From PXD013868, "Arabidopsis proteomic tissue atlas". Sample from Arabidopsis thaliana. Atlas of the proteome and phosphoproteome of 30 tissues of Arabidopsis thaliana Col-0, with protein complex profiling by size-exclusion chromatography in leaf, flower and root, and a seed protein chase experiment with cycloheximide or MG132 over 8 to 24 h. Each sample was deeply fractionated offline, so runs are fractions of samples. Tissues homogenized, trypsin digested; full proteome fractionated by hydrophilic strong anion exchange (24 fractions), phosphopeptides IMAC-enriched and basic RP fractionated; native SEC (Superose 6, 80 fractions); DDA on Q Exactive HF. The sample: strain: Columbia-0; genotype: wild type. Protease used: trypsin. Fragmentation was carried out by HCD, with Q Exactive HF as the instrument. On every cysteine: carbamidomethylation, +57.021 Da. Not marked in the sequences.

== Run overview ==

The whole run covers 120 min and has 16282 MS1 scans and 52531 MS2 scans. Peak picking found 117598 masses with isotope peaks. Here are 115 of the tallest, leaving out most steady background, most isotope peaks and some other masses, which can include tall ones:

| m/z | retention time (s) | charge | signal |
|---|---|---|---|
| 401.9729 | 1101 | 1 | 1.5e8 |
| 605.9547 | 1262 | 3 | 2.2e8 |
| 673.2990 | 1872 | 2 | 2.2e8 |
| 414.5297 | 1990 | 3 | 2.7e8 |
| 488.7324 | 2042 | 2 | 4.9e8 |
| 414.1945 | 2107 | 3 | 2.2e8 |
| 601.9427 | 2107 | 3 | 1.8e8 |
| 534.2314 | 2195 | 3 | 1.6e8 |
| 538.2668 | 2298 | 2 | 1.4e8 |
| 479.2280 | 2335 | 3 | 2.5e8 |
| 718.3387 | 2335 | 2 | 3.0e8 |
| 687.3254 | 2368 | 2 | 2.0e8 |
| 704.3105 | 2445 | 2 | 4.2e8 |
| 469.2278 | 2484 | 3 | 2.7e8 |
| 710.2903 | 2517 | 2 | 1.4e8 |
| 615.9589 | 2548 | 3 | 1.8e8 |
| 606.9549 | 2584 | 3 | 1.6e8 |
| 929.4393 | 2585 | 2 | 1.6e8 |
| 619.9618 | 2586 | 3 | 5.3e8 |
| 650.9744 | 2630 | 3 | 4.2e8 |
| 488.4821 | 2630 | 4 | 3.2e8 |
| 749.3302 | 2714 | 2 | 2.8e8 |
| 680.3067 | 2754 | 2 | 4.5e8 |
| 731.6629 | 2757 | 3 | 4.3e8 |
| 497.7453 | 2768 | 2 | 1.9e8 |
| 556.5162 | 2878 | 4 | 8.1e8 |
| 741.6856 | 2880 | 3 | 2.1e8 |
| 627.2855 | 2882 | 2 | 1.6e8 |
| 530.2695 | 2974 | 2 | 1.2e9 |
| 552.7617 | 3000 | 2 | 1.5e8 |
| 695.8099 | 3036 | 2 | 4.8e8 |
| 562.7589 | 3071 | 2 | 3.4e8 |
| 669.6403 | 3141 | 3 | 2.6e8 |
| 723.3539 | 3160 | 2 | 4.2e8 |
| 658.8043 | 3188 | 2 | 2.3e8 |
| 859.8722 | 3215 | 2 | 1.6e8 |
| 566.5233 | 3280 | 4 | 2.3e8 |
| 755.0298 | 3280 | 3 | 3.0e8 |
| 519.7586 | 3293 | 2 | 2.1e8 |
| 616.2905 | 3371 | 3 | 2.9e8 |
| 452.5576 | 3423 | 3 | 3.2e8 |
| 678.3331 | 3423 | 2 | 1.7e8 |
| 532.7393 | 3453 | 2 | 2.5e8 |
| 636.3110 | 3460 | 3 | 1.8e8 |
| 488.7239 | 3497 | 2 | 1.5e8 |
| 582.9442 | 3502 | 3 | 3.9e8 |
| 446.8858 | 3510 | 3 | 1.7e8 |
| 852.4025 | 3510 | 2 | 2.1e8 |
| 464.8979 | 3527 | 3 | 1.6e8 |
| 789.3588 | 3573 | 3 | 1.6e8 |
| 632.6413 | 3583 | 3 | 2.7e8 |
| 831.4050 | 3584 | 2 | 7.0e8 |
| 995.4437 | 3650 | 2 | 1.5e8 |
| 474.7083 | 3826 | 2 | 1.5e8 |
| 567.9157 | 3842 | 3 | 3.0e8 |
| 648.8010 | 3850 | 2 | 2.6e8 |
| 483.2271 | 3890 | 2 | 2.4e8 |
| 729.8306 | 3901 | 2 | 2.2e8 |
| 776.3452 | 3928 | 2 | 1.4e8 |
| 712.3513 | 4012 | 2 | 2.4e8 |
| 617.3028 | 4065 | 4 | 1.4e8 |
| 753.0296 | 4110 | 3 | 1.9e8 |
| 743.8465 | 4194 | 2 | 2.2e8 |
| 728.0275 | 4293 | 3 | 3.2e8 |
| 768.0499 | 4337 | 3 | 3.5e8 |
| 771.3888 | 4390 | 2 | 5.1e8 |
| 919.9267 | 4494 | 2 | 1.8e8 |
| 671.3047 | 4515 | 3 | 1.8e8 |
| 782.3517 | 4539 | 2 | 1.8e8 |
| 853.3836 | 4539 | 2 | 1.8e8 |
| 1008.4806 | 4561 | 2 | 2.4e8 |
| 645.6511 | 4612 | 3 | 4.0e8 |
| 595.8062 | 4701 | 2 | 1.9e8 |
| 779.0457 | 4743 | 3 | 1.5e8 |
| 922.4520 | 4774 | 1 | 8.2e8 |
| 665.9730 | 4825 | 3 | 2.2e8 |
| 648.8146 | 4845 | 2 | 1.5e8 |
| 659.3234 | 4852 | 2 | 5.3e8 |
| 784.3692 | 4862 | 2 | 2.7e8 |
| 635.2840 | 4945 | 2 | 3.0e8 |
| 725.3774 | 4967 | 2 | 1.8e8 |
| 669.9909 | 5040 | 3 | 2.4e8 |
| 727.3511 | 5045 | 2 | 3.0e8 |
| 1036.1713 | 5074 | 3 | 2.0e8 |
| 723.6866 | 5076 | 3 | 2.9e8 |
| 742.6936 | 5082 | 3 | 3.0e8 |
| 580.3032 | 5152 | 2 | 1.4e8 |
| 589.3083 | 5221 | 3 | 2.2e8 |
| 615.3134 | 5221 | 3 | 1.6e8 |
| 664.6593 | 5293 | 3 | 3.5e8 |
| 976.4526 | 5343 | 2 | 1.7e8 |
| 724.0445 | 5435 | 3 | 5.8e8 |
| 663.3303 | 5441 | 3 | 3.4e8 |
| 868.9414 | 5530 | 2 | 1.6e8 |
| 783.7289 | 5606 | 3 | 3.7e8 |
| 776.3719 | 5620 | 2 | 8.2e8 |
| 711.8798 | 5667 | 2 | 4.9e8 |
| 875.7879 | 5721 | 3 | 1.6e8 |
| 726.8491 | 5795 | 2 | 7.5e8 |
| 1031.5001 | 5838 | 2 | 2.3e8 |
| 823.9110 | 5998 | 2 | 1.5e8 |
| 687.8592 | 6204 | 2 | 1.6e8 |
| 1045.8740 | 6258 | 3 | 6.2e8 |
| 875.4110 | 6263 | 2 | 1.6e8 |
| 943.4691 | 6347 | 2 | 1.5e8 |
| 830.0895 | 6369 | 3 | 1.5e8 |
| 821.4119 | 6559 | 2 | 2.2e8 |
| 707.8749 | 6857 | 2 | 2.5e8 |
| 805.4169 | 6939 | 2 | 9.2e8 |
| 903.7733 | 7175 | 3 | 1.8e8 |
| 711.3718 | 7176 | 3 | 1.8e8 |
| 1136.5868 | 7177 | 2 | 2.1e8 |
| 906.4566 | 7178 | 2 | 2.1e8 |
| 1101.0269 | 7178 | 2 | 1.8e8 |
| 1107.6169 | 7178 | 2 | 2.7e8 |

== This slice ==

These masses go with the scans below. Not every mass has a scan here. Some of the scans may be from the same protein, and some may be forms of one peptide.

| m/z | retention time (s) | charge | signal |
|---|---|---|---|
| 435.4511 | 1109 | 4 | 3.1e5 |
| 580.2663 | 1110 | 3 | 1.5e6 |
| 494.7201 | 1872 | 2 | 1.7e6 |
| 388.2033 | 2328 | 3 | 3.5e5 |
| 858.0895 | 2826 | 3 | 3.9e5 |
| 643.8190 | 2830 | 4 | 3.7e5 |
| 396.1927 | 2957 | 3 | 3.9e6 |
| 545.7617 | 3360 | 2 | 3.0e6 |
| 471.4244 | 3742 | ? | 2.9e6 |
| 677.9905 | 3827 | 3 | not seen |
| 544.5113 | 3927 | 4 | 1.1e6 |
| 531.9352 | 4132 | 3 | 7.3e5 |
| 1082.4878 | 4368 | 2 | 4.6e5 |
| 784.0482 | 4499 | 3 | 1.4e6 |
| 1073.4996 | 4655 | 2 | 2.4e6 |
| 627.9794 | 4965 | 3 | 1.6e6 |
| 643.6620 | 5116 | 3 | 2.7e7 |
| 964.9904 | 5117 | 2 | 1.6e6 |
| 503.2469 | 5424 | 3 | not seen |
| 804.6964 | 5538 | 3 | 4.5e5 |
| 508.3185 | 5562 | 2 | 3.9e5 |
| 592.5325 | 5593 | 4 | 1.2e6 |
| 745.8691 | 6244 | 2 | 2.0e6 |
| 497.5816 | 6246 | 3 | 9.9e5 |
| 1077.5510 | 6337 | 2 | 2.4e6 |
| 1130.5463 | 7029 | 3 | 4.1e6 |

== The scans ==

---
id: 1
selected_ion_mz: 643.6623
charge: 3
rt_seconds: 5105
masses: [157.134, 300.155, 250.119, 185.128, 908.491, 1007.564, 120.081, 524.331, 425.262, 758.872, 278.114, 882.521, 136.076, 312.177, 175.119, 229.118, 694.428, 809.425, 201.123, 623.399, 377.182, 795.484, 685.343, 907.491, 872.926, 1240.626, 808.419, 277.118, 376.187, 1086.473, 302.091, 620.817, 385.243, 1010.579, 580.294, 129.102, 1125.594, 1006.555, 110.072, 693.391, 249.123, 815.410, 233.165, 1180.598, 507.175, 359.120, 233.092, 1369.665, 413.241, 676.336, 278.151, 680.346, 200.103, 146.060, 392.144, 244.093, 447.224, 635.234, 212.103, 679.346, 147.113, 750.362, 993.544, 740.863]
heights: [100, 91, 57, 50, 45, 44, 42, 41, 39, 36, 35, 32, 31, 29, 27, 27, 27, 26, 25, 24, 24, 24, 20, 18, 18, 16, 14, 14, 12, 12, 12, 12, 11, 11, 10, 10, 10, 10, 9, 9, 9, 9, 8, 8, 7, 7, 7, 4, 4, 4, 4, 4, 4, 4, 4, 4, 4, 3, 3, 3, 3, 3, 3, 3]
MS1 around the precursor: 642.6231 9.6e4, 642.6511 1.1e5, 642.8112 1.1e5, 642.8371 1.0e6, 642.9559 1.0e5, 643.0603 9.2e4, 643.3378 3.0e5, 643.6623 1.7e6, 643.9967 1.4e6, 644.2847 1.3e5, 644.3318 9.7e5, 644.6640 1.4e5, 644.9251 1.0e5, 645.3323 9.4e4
Suggested sequence: ALDLFEDDQSTAVVLHR
Confidence: confident
Source protein: E3 UFM1-protein ligase 1 homolog (At3g46220, Q9LX73)
Peak annotations:
Imm-H: 110.072
Imm-F: 120.081
a2+: 157.134
y1+: 175.119
b2+: 185.128
int(LD-CO): 201.123
int(LD): 229.118
int(DQ): 244.093
int(FE-CO): 249.123
int(FE): 277.118
b3+: 300.155
y2+: 312.177
int(DDQ): 359.120
int(DLF): 376.187
a4+: 385.243
int(FED): 392.144
b4+: 413.241
y3+: 425.262
int(FEDD): 507.175
y4+: 524.331
y11++: 620.817
y5+: 623.399
y12-H2O++: 676.336
y12++: 685.343
y6+: 694.428
y13-NH3++: 750.362
y13++: 758.872
y7+: 795.484
y14++: 815.410
y15++: 872.926
y8+: 882.521
y9-NH3+: 993.544
y9+: 1010.579
y10+: 1125.594
y11+: 1240.626
y12+: 1369.665
Apparently also in the isolation window: NYVVDLYLER [z=2] - b2+ 278.114, b3+ 377.182, y5+ 693.391, y6+ 808.419, y7+ 907.491, y8+ 1006.555

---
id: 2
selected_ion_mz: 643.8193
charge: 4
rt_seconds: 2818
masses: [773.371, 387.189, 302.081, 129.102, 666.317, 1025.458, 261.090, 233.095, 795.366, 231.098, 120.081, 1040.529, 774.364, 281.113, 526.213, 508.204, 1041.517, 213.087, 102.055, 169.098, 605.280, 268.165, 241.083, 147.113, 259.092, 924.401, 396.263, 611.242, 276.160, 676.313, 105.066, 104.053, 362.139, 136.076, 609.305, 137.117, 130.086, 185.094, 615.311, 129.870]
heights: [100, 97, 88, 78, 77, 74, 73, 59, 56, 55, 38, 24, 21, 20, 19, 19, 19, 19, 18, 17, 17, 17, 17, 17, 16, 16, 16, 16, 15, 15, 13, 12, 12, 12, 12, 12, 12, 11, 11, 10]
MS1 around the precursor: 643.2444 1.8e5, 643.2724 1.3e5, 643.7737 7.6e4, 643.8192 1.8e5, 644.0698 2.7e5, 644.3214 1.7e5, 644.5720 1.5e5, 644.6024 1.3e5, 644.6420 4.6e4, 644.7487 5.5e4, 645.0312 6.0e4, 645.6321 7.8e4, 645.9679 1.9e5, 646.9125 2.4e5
Suggested sequence: EETTTEVKVEEEKPAVPAAEEEK
Confidence: fairly confident
Source protein: Patellin-1 (PATL1, Q56WK6)
Peak annotations:
a1+: 102.055
y1-H2O+: 129.102
y1-NH3+: 130.086
y1+: 147.113
a2+: 231.098
b2-H2O+: 241.083
b2+: 259.092
int(PAV): 268.165
y2+: 276.160
y7++: 387.189
int(KPAV): 396.263
y5+: 605.280
y6+: 676.313
y7+: 773.371
y10+: 1040.529

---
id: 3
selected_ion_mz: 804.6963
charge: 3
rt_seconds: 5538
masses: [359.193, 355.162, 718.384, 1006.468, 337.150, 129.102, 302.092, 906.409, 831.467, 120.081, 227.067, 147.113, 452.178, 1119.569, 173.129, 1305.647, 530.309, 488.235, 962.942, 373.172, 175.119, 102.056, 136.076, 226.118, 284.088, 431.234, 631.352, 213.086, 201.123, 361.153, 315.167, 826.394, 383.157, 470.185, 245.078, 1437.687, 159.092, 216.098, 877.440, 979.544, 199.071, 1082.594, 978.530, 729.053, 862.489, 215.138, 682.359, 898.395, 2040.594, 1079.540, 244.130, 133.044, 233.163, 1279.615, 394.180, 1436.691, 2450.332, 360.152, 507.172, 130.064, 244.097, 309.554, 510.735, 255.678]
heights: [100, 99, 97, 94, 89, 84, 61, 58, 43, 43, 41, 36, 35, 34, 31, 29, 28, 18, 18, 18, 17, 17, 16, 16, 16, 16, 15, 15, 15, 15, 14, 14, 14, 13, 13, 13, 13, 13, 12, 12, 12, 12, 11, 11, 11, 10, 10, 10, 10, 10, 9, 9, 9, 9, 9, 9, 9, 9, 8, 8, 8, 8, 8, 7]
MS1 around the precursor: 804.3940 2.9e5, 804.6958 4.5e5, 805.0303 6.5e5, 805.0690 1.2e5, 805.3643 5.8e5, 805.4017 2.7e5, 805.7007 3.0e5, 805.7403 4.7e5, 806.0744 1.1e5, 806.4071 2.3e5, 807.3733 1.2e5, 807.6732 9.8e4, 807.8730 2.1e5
Suggested sequence: EDGVSLCSQMWLENFKEPDK
Confidence: confident
Source protein: Nuclear intron maturase 2, mitochondrial (NMAT2, Q9FJR9)
Peak annotations:
a1+: 102.056
Imm-F: 120.081
y1-H2O+: 129.102
Imm-C(cam): 133.044
y1+: 147.113
Imm-W: 159.092
b2-H2O+: 227.067
y2-H2O+: 244.130
b2+: 245.078
b3-H2O+: 284.088
y3+: 359.193
int(SLC): 361.153
b4-H2O+: 383.157
b5-H2O+: 470.185
y4+: 488.235
int(CSQM): 507.172
y13++: 826.394
y7+: 877.440
y14++: 906.409
y9+: 1119.569
y10+: 1305.647
y11+: 1436.691
y11+ isotope: 1437.687

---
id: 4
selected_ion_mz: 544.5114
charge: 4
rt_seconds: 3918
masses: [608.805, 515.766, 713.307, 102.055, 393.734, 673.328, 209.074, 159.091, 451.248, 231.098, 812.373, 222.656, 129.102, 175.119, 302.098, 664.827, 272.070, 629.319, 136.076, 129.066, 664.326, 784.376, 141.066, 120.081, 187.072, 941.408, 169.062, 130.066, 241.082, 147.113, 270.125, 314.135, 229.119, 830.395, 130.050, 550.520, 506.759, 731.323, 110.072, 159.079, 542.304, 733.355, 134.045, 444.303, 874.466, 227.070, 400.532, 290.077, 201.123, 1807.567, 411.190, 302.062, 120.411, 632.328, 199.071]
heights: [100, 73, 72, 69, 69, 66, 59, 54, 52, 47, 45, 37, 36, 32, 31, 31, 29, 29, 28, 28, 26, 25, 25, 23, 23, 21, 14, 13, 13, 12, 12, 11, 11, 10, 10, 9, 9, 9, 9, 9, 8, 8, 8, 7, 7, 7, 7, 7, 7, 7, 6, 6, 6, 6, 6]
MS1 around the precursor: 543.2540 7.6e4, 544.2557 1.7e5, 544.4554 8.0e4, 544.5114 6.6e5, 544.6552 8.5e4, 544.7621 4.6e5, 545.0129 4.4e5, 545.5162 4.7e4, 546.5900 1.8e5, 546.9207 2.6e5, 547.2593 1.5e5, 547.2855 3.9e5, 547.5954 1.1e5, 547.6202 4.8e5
Suggested sequence: ECIRDGVEWEDQVDLRR
Confidence: confident
Source protein: DNA-directed RNA polymerases I and III subunit RPAC1 (AT9943_LOCUS4264, A0A7G2E410)
Peak annotations:
a1+: 102.055
Imm-W: 159.091
y1+: 175.119
int(VE-CO): 201.123
y3++: 222.656
int(VE): 229.119
b2-H2O+: 272.070
b2+: 290.077
y6++: 393.734
y3+: 444.303
y7++: 451.248
y8-H2O++: 506.759
y8++: 515.766
y4-NH3+: 542.304
y9++: 608.805
y15+++: 629.319
y10-H2O++: 664.326
y10-NH3++: 664.827
y10++: 673.328
b6-H2O+: 713.307
b6+: 731.323
b7-H2O+: 812.373
b7+: 830.395
b8-H2O+: 941.408

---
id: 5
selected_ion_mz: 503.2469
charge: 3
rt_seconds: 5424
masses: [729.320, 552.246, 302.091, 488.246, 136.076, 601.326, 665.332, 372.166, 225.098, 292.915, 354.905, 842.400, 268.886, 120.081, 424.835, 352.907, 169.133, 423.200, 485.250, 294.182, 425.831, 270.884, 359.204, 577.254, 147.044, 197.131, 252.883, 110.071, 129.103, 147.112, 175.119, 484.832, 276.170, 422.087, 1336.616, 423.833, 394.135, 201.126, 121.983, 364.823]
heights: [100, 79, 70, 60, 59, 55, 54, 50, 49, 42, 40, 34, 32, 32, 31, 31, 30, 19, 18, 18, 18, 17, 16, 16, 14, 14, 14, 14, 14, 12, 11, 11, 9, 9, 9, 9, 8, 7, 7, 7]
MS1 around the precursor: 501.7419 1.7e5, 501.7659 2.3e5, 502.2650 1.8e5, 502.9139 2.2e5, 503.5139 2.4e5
Suggested sequence: SHFLEDILEM(+15.99)TR with an M+1 precursor
Confidence: confident
Source protein: DExH-box ATP-dependent RNA helicase DExH5, mitochondrial (At2g01130, F4IM84)
Peak annotations:
Imm-H: 110.071
Imm-F: 120.081
y1+: 175.119
b2+: 225.098
y2+: 276.170
y3-CH4SO+: 359.204
b3+: 372.166
y3+: 423.200
b4+: 485.250
y4-CH4SO+: 488.246
y4+: 552.246
y5-CH4SO+: 601.326
y5+: 665.332
b6+: 729.320
b7+: 842.400

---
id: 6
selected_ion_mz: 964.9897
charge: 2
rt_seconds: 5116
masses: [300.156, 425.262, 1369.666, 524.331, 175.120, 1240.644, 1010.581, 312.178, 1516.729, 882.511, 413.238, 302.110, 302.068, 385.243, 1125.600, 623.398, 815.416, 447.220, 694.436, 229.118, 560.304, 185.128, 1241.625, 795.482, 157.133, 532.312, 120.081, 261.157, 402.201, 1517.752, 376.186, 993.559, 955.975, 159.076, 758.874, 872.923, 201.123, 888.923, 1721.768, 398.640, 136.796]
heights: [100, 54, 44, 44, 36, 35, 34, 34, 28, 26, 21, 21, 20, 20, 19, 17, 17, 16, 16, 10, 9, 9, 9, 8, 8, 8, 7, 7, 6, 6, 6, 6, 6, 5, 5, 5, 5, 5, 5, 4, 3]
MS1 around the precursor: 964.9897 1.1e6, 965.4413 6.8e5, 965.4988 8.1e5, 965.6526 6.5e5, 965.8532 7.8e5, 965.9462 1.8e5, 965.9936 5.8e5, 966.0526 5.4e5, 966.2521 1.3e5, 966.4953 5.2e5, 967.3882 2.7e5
Same neutral mass as scan 1, in a different charge state and at about the same time. Recurring here: that scan's y8+, y9+, y10+, y11+, y12+, y13++, y14++ and y15++.
Suggested sequence: ALDLFEDDQSTAVVLHR
Confidence: confident
Source protein: E3 UFM1-protein ligase 1 homolog (At3g46220, Q9LX73)
Peak annotations:
Imm-F: 120.081
a2+: 157.133
y1+: 175.120
b2+: 185.128
int(LD-CO): 201.123
int(LD): 229.118
int(LF): 261.157
b3+: 300.156
y2+: 312.178
int(DLF): 376.186
a4+: 385.243
b4+: 413.238
y3+: 425.262
y4+: 524.331
a5+: 532.312
b5+: 560.304
y5+: 623.398
y6+: 694.436
y13++: 758.874
y7+: 795.482
y14++: 815.416
y15++: 872.923
y8+: 882.511
parent-H2O++: 955.975
y9-NH3+: 993.559
y9+: 1010.581
y10+: 1125.600
y11+: 1240.644
y12+: 1369.666
y13+: 1516.729

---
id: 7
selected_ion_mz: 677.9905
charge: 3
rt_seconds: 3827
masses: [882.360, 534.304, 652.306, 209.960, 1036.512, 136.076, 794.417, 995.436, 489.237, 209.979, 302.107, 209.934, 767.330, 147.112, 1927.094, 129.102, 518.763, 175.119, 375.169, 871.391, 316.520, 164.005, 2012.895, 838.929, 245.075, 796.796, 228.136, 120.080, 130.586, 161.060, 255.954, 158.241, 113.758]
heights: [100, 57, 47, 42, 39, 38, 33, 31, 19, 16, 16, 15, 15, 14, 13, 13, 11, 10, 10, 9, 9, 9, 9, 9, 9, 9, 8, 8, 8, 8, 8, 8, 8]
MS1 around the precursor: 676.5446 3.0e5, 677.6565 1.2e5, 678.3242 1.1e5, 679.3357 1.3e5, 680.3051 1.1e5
Suggested sequence: YRLTPYNQIDDYGQER with an M+1 precursor
Confidence: confident
Source protein: DExH-box ATP-dependent RNA helicase DExH5, mitochondrial (At2g01130, F4IM84)
Peak annotations:
Imm-Y: 136.076
y1+: 175.119
y6-H2O++: 375.169
y4+: 489.237
b8++: 518.763
b4+: 534.304
y5+: 652.306
y6+: 767.330
b6+: 794.417
y7+: 882.360
y8+: 995.436
b8+: 1036.512

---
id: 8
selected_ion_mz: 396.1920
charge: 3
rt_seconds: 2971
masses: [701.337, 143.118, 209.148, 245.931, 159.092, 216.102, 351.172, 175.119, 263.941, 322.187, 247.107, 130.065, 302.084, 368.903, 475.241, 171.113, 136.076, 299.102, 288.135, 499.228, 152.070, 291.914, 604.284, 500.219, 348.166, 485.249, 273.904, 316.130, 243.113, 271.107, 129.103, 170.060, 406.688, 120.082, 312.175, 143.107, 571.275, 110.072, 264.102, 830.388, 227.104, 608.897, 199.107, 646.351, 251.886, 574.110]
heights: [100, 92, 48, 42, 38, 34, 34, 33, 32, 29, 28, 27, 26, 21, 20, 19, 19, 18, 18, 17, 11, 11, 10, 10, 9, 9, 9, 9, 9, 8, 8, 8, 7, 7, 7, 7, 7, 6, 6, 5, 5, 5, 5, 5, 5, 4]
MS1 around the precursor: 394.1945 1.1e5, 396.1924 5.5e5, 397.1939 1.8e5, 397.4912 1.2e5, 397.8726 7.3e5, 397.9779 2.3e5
Suggested sequence: AVWEPEYHR
Confidence: confident
Source protein: L10-interacting MYB domain-containing protein (LIMYB, Q9FFJ8)
Peak annotations:
Imm-H: 110.072
Imm-Y: 136.076
a2+: 143.118
Imm-W: 159.092
b2+: 171.113
y1+: 175.119
int(EP-CO): 199.107
int(EP): 227.104
int(WE-CO): 288.135
y2+: 312.175
int(WE): 316.130
y5++: 351.172
y6-H2O++: 406.688
y3+: 475.241
y7-NH3++: 500.219
y4+: 604.284
y5+: 701.337

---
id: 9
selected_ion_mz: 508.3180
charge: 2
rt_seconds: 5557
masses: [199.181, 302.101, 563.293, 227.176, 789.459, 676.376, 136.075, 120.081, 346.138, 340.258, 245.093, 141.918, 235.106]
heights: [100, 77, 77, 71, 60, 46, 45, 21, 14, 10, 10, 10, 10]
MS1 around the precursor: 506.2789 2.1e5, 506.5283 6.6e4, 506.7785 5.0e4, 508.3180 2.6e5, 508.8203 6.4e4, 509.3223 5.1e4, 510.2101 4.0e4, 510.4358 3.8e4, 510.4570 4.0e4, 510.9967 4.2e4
Suggested sequence: LILIGFSPR
Confidence: fairly confident
Source protein: Strigolactone esterase D14 (D14, Q9SQR3)
Peak annotations:
Imm-F: 120.081
a2+: 199.181
b2+: 227.176
int(FS): 235.106
b3+: 340.258
y5+: 563.293
y6+: 676.376
y7+: 789.459

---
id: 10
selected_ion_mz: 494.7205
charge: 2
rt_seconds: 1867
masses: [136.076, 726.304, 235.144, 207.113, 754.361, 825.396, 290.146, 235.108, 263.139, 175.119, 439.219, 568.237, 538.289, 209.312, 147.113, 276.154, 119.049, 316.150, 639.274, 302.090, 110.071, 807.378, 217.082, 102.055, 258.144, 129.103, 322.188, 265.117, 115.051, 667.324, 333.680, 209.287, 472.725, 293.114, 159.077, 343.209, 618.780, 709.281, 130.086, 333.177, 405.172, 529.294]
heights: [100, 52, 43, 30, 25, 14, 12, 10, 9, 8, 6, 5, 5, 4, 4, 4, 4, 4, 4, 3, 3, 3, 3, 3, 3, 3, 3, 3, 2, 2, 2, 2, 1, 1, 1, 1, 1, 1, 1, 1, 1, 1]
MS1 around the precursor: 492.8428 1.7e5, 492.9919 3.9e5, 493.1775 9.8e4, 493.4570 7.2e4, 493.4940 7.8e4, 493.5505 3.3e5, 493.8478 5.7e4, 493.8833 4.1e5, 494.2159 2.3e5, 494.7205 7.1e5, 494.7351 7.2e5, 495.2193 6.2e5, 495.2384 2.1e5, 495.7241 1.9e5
Suggested sequence: YVSAYDDR
Confidence: confident
Source protein: DExH-box ATP-dependent RNA helicase DExH5, mitochondrial (At2g01130, F4IM84)
Peak annotations:
Imm-Y: 136.076
int(SA): 159.077
y1+: 175.119
a2+: 235.144
int(VSA): 258.144
b2+: 263.139
y2+: 290.146
y3+: 405.172
y4+: 568.237
y5+: 639.274
y6-NH3+: 709.281
y6+: 726.304
Apparently also in the isolation window: YASEVYEK [z=2] - y1+ 147.113, b2+ 235.108, y2+ 276.154, y3+ 439.219, y4+ 538.289, y6+ 754.361, y7+ 825.396

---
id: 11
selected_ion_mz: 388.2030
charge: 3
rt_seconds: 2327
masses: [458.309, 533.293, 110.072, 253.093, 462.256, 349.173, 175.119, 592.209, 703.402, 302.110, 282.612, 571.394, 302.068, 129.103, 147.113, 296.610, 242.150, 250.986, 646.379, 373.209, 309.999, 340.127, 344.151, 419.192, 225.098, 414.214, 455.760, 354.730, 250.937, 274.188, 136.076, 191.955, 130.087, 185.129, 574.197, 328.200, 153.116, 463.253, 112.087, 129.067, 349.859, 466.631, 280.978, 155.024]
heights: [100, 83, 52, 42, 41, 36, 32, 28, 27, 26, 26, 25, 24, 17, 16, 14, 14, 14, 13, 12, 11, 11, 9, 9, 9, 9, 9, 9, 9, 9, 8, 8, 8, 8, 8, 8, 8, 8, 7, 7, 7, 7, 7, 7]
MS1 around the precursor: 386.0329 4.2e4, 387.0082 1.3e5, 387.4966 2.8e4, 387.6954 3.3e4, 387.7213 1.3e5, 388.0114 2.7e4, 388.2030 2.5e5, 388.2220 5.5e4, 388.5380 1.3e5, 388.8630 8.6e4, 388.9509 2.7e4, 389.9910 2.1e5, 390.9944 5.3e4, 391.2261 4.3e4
Suggested sequence: DHSDHLALVR
Confidence: confident
Source protein: DExH-box ATP-dependent RNA helicase DExH5, mitochondrial (At2g01130, F4IM84)
Peak annotations:
Imm-H: 110.072
Imm-R-NH3: 112.087
y1+: 175.119
int(LA): 185.129
a2+: 225.098
b2+: 253.093
y2+: 274.188
b5++: 296.610
b3+: 340.127
y9+++: 349.859
y6++: 354.730
y8++: 455.760
y4+: 458.309
y5+: 571.394
b5-H2O+: 574.197
b5+: 592.209

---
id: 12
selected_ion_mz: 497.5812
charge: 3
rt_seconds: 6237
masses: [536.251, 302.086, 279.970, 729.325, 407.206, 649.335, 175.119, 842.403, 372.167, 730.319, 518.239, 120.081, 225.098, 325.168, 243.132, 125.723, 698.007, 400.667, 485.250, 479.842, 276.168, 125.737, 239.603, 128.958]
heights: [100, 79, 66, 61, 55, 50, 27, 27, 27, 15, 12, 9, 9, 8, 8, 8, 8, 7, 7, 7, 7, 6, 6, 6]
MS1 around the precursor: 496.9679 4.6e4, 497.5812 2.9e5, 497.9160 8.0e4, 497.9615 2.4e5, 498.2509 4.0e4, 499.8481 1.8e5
Suggested sequence: SHFLEDILEMTR
Confidence: confident
Source protein: DExH-box ATP-dependent RNA helicase DExH5, mitochondrial (At2g01130, F4IM84)
Peak annotations:
Imm-F: 120.081
y1+: 175.119
b2+: 225.098
b4++: 243.132
y2+: 276.168
y5++: 325.168
b3+: 372.167
y3+: 407.206
b4+: 485.250
y4-H2O+: 518.239
y4+: 536.251
y5+: 649.335
b6+: 729.325
b7+: 842.403

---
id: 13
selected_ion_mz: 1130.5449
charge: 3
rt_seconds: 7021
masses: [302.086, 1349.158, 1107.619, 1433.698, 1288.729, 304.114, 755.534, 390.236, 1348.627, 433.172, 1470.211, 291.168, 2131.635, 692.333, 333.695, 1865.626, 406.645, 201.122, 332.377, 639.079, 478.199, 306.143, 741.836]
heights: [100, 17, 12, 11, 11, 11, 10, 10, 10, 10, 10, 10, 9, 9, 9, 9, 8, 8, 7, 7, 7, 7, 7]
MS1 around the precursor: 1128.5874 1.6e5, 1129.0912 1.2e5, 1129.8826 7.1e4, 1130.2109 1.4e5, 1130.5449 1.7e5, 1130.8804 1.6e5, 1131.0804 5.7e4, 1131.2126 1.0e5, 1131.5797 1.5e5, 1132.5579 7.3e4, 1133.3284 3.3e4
Suggested sequence: TDSFAGLEFDNAERPECNNLLSIYQIVSGK with an M+2 precursor
Confidence: doubtful
Runners-up: TDSFAGLEFDNAERPECNN(+0.98)LLSIYQIVSGK with an M+1 precursor (doubtful); TDSFAGLEFDNAERPECN(+0.98)NLLSIYQIVSGK with an M+1 precursor (doubtful); TDSFAGLEFDN(+0.98)AERPECNNLLSIYQIVSGK with an M+1 precursor (doubtful)
Source protein: Tryptophan--tRNA ligase, chloroplastic/mitochondrial (OVA4, Q8RXE9), if the peptide is right
Peak annotations under the best match:
y3+: 291.168
b3+: 304.114
int(SFA): 306.143
y4+: 390.236
b4-H2O+: 433.172
b7+: 692.333
y10+: 1107.619
y23++: 1348.627
y25++: 1433.698

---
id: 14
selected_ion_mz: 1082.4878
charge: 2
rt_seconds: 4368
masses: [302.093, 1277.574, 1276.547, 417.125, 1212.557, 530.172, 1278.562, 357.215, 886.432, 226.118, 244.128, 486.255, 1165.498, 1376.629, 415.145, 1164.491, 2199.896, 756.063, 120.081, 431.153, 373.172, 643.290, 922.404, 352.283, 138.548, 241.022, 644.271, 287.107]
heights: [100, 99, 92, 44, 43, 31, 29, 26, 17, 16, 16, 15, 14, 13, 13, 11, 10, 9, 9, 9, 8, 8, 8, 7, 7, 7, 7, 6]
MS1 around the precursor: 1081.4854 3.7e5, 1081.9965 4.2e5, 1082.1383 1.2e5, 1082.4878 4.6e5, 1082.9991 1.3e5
Suggested sequence: GSVIEWDVPEQSAGQQEM(+15.99)R with an M+2 precursor
Confidence: leaning
Runners-up: GSVIEWDVPEQ(+0.98)SAGQQEM(+15.99)R with an M+1 precursor (doubtful)
Source protein: DnaJ homolog subfamily C GRV2 (GRV2, F4IVL6)
Peak annotations under the best match:
b3-H2O+: 226.118
b3+: 244.128
b4+: 357.215
int(EWD): 431.153
b5+: 486.255
b8+: 886.432
y8+: 922.404
y11-CH4SO+: 1212.557
y11+: 1276.547

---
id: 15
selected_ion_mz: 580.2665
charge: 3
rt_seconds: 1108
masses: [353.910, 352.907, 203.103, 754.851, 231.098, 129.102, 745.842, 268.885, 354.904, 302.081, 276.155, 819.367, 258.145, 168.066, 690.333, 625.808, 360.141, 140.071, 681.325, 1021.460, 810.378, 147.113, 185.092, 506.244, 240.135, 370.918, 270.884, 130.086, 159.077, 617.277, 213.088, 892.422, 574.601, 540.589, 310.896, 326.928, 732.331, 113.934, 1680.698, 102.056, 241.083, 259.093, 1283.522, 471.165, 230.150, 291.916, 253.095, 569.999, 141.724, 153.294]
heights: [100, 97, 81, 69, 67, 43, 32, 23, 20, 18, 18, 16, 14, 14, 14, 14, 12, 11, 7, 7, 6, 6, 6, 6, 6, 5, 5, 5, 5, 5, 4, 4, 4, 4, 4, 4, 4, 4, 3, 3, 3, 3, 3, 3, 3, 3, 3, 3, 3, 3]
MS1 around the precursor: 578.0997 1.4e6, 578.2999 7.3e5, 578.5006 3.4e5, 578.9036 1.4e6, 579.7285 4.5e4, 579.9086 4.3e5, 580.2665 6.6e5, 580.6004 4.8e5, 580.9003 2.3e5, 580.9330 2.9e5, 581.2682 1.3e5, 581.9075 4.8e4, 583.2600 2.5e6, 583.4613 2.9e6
Suggested sequence: TEEETKEEEKTEEK
Confidence: confident
Source protein: Patellin-1 (PATL1, Q56WK6)
Peak annotations:
Imm-E: 102.056
y1-H2O+: 129.102
y1-NH3+: 130.086
y1+: 147.113
y3++: 203.103
b2-H2O+: 213.088
int(TK): 230.150
b2+: 231.098
int(EE-H2O): 241.083
y2-H2O+: 258.145
int(EE): 259.093
y2+: 276.155
b3+: 360.141
b4-H2O+: 471.165
y4+: 506.244
parent-NH3+++: 574.601
b10++: 617.277
y10++: 625.808
y11-H2O++: 681.325
y11++: 690.333
b12++: 732.331
y12-H2O++: 745.842
y12++: 754.851
y13-H2O++: 810.378
y13++: 819.367
y7+: 892.422
y8+: 1021.460

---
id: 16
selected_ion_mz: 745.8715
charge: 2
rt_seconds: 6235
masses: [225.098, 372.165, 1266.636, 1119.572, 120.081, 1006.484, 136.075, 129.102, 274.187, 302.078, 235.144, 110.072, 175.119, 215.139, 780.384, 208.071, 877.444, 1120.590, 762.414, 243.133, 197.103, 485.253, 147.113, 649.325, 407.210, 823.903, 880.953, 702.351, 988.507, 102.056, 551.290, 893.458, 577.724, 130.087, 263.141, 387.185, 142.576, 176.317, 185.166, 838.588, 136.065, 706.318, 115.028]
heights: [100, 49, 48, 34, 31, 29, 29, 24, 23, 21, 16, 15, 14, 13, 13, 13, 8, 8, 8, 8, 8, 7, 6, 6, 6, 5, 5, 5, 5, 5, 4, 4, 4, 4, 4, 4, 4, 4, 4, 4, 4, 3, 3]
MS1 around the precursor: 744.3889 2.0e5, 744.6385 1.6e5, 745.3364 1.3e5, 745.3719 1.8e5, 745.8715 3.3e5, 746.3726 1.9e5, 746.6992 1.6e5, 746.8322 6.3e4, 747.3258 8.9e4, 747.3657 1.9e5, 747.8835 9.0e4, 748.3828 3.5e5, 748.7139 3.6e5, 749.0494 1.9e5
The same neutral mass as scan 12, in a different charge state and at about the same time. Recurring here: that scan's b2+, b3+, b4+, y1+, y3+ and y5+.
Suggested sequence: SHFLEDILEMTR
Confidence: confident
Source protein: DExH-box ATP-dependent RNA helicase DExH5, mitochondrial (At2g01130, F4IM84)
Peak annotations:
Imm-E: 102.056
Imm-H: 110.072
Imm-F: 120.081
y1+: 175.119
a2+: 197.103
int(LE-CO): 215.139
b2+: 225.098
int(LE): 243.133
b3+: 372.165
y3+: 407.210
b4+: 485.253
y9-H2O++: 551.290
y5+: 649.325
y11++: 702.351
y6+: 762.414
y7+: 877.444
y8+: 1006.484
y9+: 1119.572
y10+: 1266.636

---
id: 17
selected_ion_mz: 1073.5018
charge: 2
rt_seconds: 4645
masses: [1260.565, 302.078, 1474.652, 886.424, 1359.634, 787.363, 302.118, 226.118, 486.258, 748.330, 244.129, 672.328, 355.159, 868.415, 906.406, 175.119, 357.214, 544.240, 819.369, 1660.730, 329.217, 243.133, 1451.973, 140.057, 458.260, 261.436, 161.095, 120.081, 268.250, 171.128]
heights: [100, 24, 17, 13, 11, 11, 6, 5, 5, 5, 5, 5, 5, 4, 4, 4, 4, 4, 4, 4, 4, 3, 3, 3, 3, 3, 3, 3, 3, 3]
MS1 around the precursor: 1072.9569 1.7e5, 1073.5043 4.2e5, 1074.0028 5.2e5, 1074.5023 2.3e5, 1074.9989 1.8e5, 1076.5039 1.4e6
Suggested sequence: GSVIEWDVPEQSAGQQEMR
Confidence: confident
Source protein: DnaJ homolog subfamily C GRV2 (GRV2, F4IVL6)
Peak annotations:
y1+: 175.119
b3-H2O+: 226.118
int(IE): 243.133
b3+: 244.129
a4+: 329.217
int(PEQ): 355.159
b4+: 357.214
a5+: 458.260
b5+: 486.258
int(IEWD): 544.240
b6+: 672.328
y6+: 748.330
b7+: 787.363
y7+: 819.369
b8-H2O+: 868.415
b8+: 886.424
y8+: 906.406
y11+: 1260.565
y12+: 1359.634
y13+: 1474.652
y14+: 1660.730

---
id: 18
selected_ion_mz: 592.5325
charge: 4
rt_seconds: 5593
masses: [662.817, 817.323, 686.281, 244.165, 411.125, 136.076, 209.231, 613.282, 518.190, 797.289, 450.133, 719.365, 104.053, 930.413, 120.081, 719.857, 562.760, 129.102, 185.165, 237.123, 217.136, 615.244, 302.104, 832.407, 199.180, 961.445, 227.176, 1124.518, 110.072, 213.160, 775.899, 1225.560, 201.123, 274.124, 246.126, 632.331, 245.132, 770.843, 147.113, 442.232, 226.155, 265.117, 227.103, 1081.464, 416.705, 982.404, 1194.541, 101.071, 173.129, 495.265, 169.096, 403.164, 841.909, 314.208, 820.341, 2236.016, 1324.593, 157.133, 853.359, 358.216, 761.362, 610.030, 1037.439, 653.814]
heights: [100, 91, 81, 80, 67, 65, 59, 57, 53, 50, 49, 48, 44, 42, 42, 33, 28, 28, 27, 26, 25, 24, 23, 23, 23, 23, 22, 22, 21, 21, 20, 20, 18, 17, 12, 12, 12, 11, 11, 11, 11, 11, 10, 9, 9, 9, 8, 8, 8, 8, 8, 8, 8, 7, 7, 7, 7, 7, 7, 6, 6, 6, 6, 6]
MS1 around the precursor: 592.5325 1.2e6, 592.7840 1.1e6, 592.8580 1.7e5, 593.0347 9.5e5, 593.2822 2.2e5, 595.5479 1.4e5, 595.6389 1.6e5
Suggested sequence: CLEDPAMLIVTYEAEHNHPK
Confidence: confident
Source protein: Probable WRKY transcription factor 21 (WRKY21, O04336)
Peak annotations:
Imm-M: 104.053
Imm-H: 110.072
y1-H2O+: 129.102
Imm-Y: 136.076
y1+: 147.113
int(PA): 169.096
int(VT-CO): 173.129
int(IV-CO): 185.165
int(LI-CO): 199.180
int(VT): 201.123
int(IV): 213.160
int(ML-CO): 217.136
y2-H2O+: 226.155
int(LI): 227.176
int(TY-CO): 237.123
y2+: 244.165
int(ML): 245.132
a2+: 246.126
int(TY): 265.117
b2+: 274.124
int(IVT): 314.208
int(MLI): 358.216
b3+: 403.164
y7++: 416.705
y4+: 495.265
b4+: 518.190
y9++: 562.760
y10++: 613.282
b5+: 615.244
y5+: 632.331
y11-H2O++: 653.814
y11++: 662.817
b6+: 686.281
y12++: 719.365
y6+: 761.362
y13++: 775.899
b7+: 817.323
y7+: 832.407
b8+: 930.413
y8+: 961.445
y9+: 1124.518
y10+: 1225.560

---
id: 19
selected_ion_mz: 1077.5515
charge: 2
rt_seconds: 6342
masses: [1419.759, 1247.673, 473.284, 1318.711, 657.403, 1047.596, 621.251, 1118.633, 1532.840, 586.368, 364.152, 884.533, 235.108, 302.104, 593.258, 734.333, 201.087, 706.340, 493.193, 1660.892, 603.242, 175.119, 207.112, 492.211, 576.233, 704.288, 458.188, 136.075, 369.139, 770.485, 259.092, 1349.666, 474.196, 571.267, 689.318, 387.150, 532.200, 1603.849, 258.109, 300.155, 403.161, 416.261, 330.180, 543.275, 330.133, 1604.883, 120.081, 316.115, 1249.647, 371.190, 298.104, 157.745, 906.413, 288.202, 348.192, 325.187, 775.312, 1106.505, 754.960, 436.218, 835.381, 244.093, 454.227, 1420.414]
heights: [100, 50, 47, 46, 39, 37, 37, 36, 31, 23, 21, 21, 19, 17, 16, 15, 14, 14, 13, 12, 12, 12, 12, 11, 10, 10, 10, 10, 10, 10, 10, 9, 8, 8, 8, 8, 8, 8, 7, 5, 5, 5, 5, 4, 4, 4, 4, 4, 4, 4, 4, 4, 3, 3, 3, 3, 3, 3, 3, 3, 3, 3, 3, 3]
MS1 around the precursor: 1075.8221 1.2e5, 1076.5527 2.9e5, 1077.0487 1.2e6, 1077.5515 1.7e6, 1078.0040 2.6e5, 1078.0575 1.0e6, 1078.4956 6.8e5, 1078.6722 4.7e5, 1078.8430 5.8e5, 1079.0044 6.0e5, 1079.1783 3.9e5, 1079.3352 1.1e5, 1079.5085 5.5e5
Suggested sequence: YAEEGAITAEAYNIALGQLR with an M+1 precursor
Confidence: confident
Source protein: Protein FAR1-RELATED SEQUENCE 3 (FRS3, Q9ZVC9)
Peak annotations:
Imm-Y: 136.075
y1+: 175.119
int(AE): 201.087
a2+: 207.112
b2+: 235.108
int(EGA): 258.109
int(EE): 259.092
y2+: 288.202
int(EEG-H2O): 298.104
int(EEG): 316.115
b3+: 364.152
int(EGAI): 371.190
int(AEEG): 387.150
y3+: 416.261
y4+: 473.284
b4+: 493.193
b5-H2O+: 532.200
y5+: 586.368
a6+: 593.258
b6-H2O+: 603.242
b6+: 621.251
y6+: 657.403
a7+: 706.340
b7+: 734.333
y7+: 770.485
b8+: 835.381
y8+: 884.533
b9+: 906.413
y9+: 1047.596
b11+: 1106.505
y10+: 1118.633
y11+: 1247.673
y12+: 1318.711
y13+: 1419.759
y14+: 1532.840
y16+: 1660.892

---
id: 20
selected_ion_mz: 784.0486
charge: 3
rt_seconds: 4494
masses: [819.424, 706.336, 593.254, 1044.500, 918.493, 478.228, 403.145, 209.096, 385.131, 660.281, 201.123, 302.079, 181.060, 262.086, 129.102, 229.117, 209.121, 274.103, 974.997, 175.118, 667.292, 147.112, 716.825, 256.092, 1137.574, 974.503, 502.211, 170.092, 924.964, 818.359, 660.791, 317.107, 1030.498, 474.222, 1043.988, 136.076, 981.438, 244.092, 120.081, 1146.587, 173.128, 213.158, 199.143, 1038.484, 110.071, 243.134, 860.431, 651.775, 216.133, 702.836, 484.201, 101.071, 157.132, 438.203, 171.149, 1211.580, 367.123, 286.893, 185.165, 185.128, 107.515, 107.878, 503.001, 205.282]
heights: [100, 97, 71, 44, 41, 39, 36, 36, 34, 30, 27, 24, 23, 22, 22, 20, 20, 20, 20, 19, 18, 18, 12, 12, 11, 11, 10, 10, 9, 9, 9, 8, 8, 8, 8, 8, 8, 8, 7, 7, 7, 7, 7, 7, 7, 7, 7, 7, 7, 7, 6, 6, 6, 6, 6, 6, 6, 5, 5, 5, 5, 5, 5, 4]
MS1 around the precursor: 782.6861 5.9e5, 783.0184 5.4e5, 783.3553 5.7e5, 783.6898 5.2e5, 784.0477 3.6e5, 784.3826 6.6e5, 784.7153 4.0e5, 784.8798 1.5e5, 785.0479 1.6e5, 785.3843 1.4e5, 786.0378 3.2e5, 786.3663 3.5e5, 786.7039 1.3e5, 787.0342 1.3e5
Suggested sequence: N(+0.98)GTEVEESKTQDLVLLDSSER
Confidence: confident
Source protein: E3 UFM1-protein ligase 1 homolog (At3g46220, Q9LX73)
Peak annotations:
Imm-Q: 101.071
y1+: 175.118
int(LV-CO): 185.165
int(EV-CO): 201.123
int(LV): 213.158
int(SK): 216.133
int(EV): 229.117
int(QD): 244.092
b3-H2O+: 256.092
b3+: 274.103
b4-H2O+: 385.131
b4+: 403.145
a5+: 474.222
y4+: 478.228
b5-H2O+: 484.201
b5+: 502.211
y5+: 593.254
b12-NH3++: 651.775
b12++: 660.281
y6+: 706.336
b13++: 716.825
y7+: 819.424
y15++: 860.431
y8+: 918.493
y16++: 924.964
y17++: 974.503
y17++ isotope: 974.997
y18-NH3++: 1030.498
y10+: 1146.587

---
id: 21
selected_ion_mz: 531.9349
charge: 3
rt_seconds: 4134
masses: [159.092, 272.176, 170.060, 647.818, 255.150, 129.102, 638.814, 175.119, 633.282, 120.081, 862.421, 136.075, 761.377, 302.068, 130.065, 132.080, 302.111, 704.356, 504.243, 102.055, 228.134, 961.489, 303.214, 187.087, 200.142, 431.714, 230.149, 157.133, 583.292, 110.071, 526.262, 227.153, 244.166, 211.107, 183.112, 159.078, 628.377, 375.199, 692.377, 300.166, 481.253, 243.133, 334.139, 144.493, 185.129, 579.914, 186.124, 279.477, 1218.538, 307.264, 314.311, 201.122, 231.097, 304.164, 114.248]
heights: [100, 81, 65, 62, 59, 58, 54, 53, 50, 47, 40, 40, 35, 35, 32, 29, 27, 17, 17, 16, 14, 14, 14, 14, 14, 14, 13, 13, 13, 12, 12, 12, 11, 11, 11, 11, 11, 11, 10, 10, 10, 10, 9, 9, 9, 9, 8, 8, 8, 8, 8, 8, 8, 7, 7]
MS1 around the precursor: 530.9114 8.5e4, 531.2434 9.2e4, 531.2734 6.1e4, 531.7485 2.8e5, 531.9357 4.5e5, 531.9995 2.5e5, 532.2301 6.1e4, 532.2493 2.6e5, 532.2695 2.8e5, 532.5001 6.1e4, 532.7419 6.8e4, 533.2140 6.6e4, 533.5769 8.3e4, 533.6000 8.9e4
Suggested sequence: WIEGFVTKEEAER
Confidence: confident
Source protein: SH2 domain-containing protein A (SHA, B5X561)
Peak annotations:
Imm-E: 102.055
Imm-F: 120.081
Imm-W: 159.092
y1+: 175.119
int(VT-H2O): 183.112
int(VT): 201.122
int(TK): 230.149
int(IE): 243.133
a2+: 272.176
b2+: 300.166
y2+: 304.164
int(EGF): 334.139
y3+: 375.199
y7++: 431.714
b8++: 481.253
y4+: 504.243
parent-NH3+++: 526.262
y10++: 583.292
y5+: 633.282
y11-H2O++: 638.814
y11++: 647.818
y12++: 704.356
y6+: 761.377
y7+: 862.421
y8+: 961.489

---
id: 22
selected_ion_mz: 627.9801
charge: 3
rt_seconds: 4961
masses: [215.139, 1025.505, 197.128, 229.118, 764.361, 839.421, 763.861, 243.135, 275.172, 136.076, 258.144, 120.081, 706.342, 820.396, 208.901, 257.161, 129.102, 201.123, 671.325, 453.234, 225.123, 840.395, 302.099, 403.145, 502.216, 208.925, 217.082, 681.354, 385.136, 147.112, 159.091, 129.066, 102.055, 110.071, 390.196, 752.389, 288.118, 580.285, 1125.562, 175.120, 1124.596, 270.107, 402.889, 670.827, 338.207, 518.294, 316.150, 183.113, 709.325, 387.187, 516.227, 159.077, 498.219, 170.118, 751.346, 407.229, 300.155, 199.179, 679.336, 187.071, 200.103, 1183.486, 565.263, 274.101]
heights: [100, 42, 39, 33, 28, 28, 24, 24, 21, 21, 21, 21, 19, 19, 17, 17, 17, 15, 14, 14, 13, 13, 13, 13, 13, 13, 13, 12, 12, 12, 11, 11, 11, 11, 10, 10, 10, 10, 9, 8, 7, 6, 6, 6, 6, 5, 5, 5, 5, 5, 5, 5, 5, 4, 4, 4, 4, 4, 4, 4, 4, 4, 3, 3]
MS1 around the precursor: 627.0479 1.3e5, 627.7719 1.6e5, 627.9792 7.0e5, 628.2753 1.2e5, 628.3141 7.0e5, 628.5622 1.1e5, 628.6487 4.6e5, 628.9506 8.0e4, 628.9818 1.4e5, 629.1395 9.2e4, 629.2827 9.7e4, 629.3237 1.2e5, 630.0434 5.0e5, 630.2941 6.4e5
Suggested sequence: EILDASEVWSAYKDQK
Confidence: confident
Source protein: DnaJ homolog subfamily C GRV2 (GRV2, F4IVL6)
Peak annotations:
a1+: 102.055
y1-H2O+: 129.102
Imm-Y: 136.076
y1+: 147.112
int(AS): 159.077
Imm-W: 159.091
int(DA): 187.071
int(LD-CO): 201.123
a2+: 215.139
int(SE): 217.082
b2-H2O+: 225.123
int(LD): 229.118
b2+: 243.135
y2-H2O+: 257.161
y2-NH3+: 258.144
int(ASE-H2O): 270.107
int(DAS): 274.101
y2+: 275.172
int(ASE): 288.118
int(LDA): 300.155
int(SEV): 316.150
b3-H2O+: 338.207
int(LDAS): 387.187
y3+: 390.196
int(DASE): 403.145
b4-H2O+: 453.234
y4+: 518.294
y11++: 670.827
y5+: 681.354
y12++: 706.342
y6+: 752.389
y13++: 763.861
y13++ isotope: 764.361
y14++: 820.396
y7+: 839.421
y8+: 1025.505

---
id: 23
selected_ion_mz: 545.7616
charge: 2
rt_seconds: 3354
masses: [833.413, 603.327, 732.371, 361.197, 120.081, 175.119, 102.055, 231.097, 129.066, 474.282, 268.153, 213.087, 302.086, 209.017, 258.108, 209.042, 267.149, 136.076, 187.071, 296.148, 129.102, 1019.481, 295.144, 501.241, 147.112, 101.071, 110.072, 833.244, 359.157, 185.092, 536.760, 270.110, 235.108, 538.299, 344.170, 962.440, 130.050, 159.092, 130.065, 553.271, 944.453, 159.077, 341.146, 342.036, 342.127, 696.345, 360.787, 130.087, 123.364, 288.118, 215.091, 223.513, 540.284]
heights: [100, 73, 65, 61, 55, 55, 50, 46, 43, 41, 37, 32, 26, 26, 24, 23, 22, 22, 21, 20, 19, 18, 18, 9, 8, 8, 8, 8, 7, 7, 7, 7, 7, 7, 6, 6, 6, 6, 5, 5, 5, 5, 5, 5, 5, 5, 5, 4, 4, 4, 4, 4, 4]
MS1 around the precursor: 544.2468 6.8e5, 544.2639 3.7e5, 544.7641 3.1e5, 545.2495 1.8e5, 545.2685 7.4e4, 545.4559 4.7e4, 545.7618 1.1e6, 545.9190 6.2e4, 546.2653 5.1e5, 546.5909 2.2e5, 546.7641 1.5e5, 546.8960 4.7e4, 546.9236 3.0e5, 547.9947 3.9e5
Suggested sequence: AGETEEIWR
Confidence: confident
Source protein: Pentatricopeptide repeat-containing protein At5g66500, mitochondrial (PCMP-E38, Q9FJY9)
Peak annotations:
a2+: 101.071
Imm-E: 102.055
b2+: 129.066
int(GE-CO): 159.077
Imm-W: 159.092
y1+: 175.119
int(GE): 187.071
int(ET-H2O): 213.087
int(ET): 231.097
b3+: 258.108
int(GET-H2O): 270.110
int(GET): 288.118
b4-H2O+: 341.146
y2-NH3+: 344.170
b4+: 359.157
y2+: 361.197
y3+: 474.282
y8-H2O++: 501.241
parent-H2O++: 536.760
y4+: 603.327
y5+: 732.371
y6+: 833.413
y7-H2O+: 944.453
y8+: 1019.481

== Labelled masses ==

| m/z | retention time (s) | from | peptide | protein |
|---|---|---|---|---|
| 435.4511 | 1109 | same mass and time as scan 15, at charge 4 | TEEETKEEEKTEEK | PATL1 |
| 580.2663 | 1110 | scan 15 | TEEETKEEEKTEEK | PATL1 |
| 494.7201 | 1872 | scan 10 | YVSAYDDR | At2g01130 |
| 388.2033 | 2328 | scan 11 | DHSDHLALVR | At2g01130 |
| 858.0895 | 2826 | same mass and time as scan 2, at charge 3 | EETTTEVKVEEEKPAVPAAEEEK | PATL1 |
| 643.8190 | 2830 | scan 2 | EETTTEVKVEEEKPAVPAAEEEK | PATL1 |
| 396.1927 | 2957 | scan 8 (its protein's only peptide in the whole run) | AVWEPEYHR | LIMYB (rests on one peptide) |
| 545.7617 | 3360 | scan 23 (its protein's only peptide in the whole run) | AGETEEIWR | PCMP-E38 (rests on one peptide) |
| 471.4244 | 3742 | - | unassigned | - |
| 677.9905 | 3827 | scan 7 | YRLTPYNQIDDYGQER with an M+1 precursor | At2g01130 |
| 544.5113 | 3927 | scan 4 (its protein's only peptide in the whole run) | ECIRDGVEWEDQVDLRR | DNA-directed RNA polymerases I and III subunit RPAC1 (A0A7G2E410) (rests on one peptide) |
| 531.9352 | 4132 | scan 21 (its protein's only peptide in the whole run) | WIEGFVTKEEAER | SHA (rests on one peptide) |
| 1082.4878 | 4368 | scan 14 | GSVIEWDVPEQSAGQQEM(+15.99)R with an M+2 precursor (uncertain) | GRV2 |
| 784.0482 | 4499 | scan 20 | N(+0.98)GTEVEESKTQDLVLLDSSER | At3g46220 |
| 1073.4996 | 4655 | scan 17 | GSVIEWDVPEQSAGQQEMR | GRV2 |
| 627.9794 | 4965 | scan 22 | EILDASEVWSAYKDQK | GRV2 |
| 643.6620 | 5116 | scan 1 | ALDLFEDDQSTAVVLHR | At3g46220 |
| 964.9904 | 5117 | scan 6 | ALDLFEDDQSTAVVLHR | At3g46220 |
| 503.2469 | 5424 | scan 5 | SHFLEDILEM(+15.99)TR with an M+1 precursor | At2g01130 |
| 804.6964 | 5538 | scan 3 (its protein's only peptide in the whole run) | EDGVSLCSQMWLENFKEPDK | NMAT2 (rests on one peptide) |
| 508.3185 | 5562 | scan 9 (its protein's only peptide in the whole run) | LILIGFSPR | D14 (rests on one peptide) |
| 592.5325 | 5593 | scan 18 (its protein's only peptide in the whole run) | CLEDPAMLIVTYEAEHNHPK | WRKY21 (rests on one peptide) |
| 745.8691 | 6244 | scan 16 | SHFLEDILEMTR | At2g01130 |
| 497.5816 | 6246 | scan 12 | SHFLEDILEMTR | At2g01130 |
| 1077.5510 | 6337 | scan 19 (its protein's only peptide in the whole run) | YAEEGAITAEAYNIALGQLR with an M+1 precursor | FRS3 (rests on one peptide) |
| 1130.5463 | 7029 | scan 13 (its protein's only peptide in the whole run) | TDSFAGLEFDNAERPECNNLLSIYQIVSGK with an M+2 precursor (only a guess) | OVA4, if the peptide is right (rests on one peptide) |

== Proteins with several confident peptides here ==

- Scans 1, 6 and 20: 2 peptides of E3 UFM1-protein ligase 1 homolog (At3g46220, Q9LX73). These scans cover residues 566-582 and 608-628 of its 804 residues.
- Scans 2 and 15: 2 peptides of Patellin-1 (PATL1, Q56WK6). These scans cover residues 130-143 and 145-167 of its 573 residues.
- Scans 5, 7, 10, 11, 12 and 16: 4 peptides of DExH-box ATP-dependent RNA helicase DExH5, mitochondrial (At2g01130, F4IM84). These scans cover residues 33-40, 405-432 and 762-771 of its 1113 residues.
- Scans 14, 17 and 22: 2 peptides of DnaJ homolog subfamily C GRV2 (GRV2, F4IVL6). These scans cover residues 2222-2240 and 2500-2515 of its 2554 residues.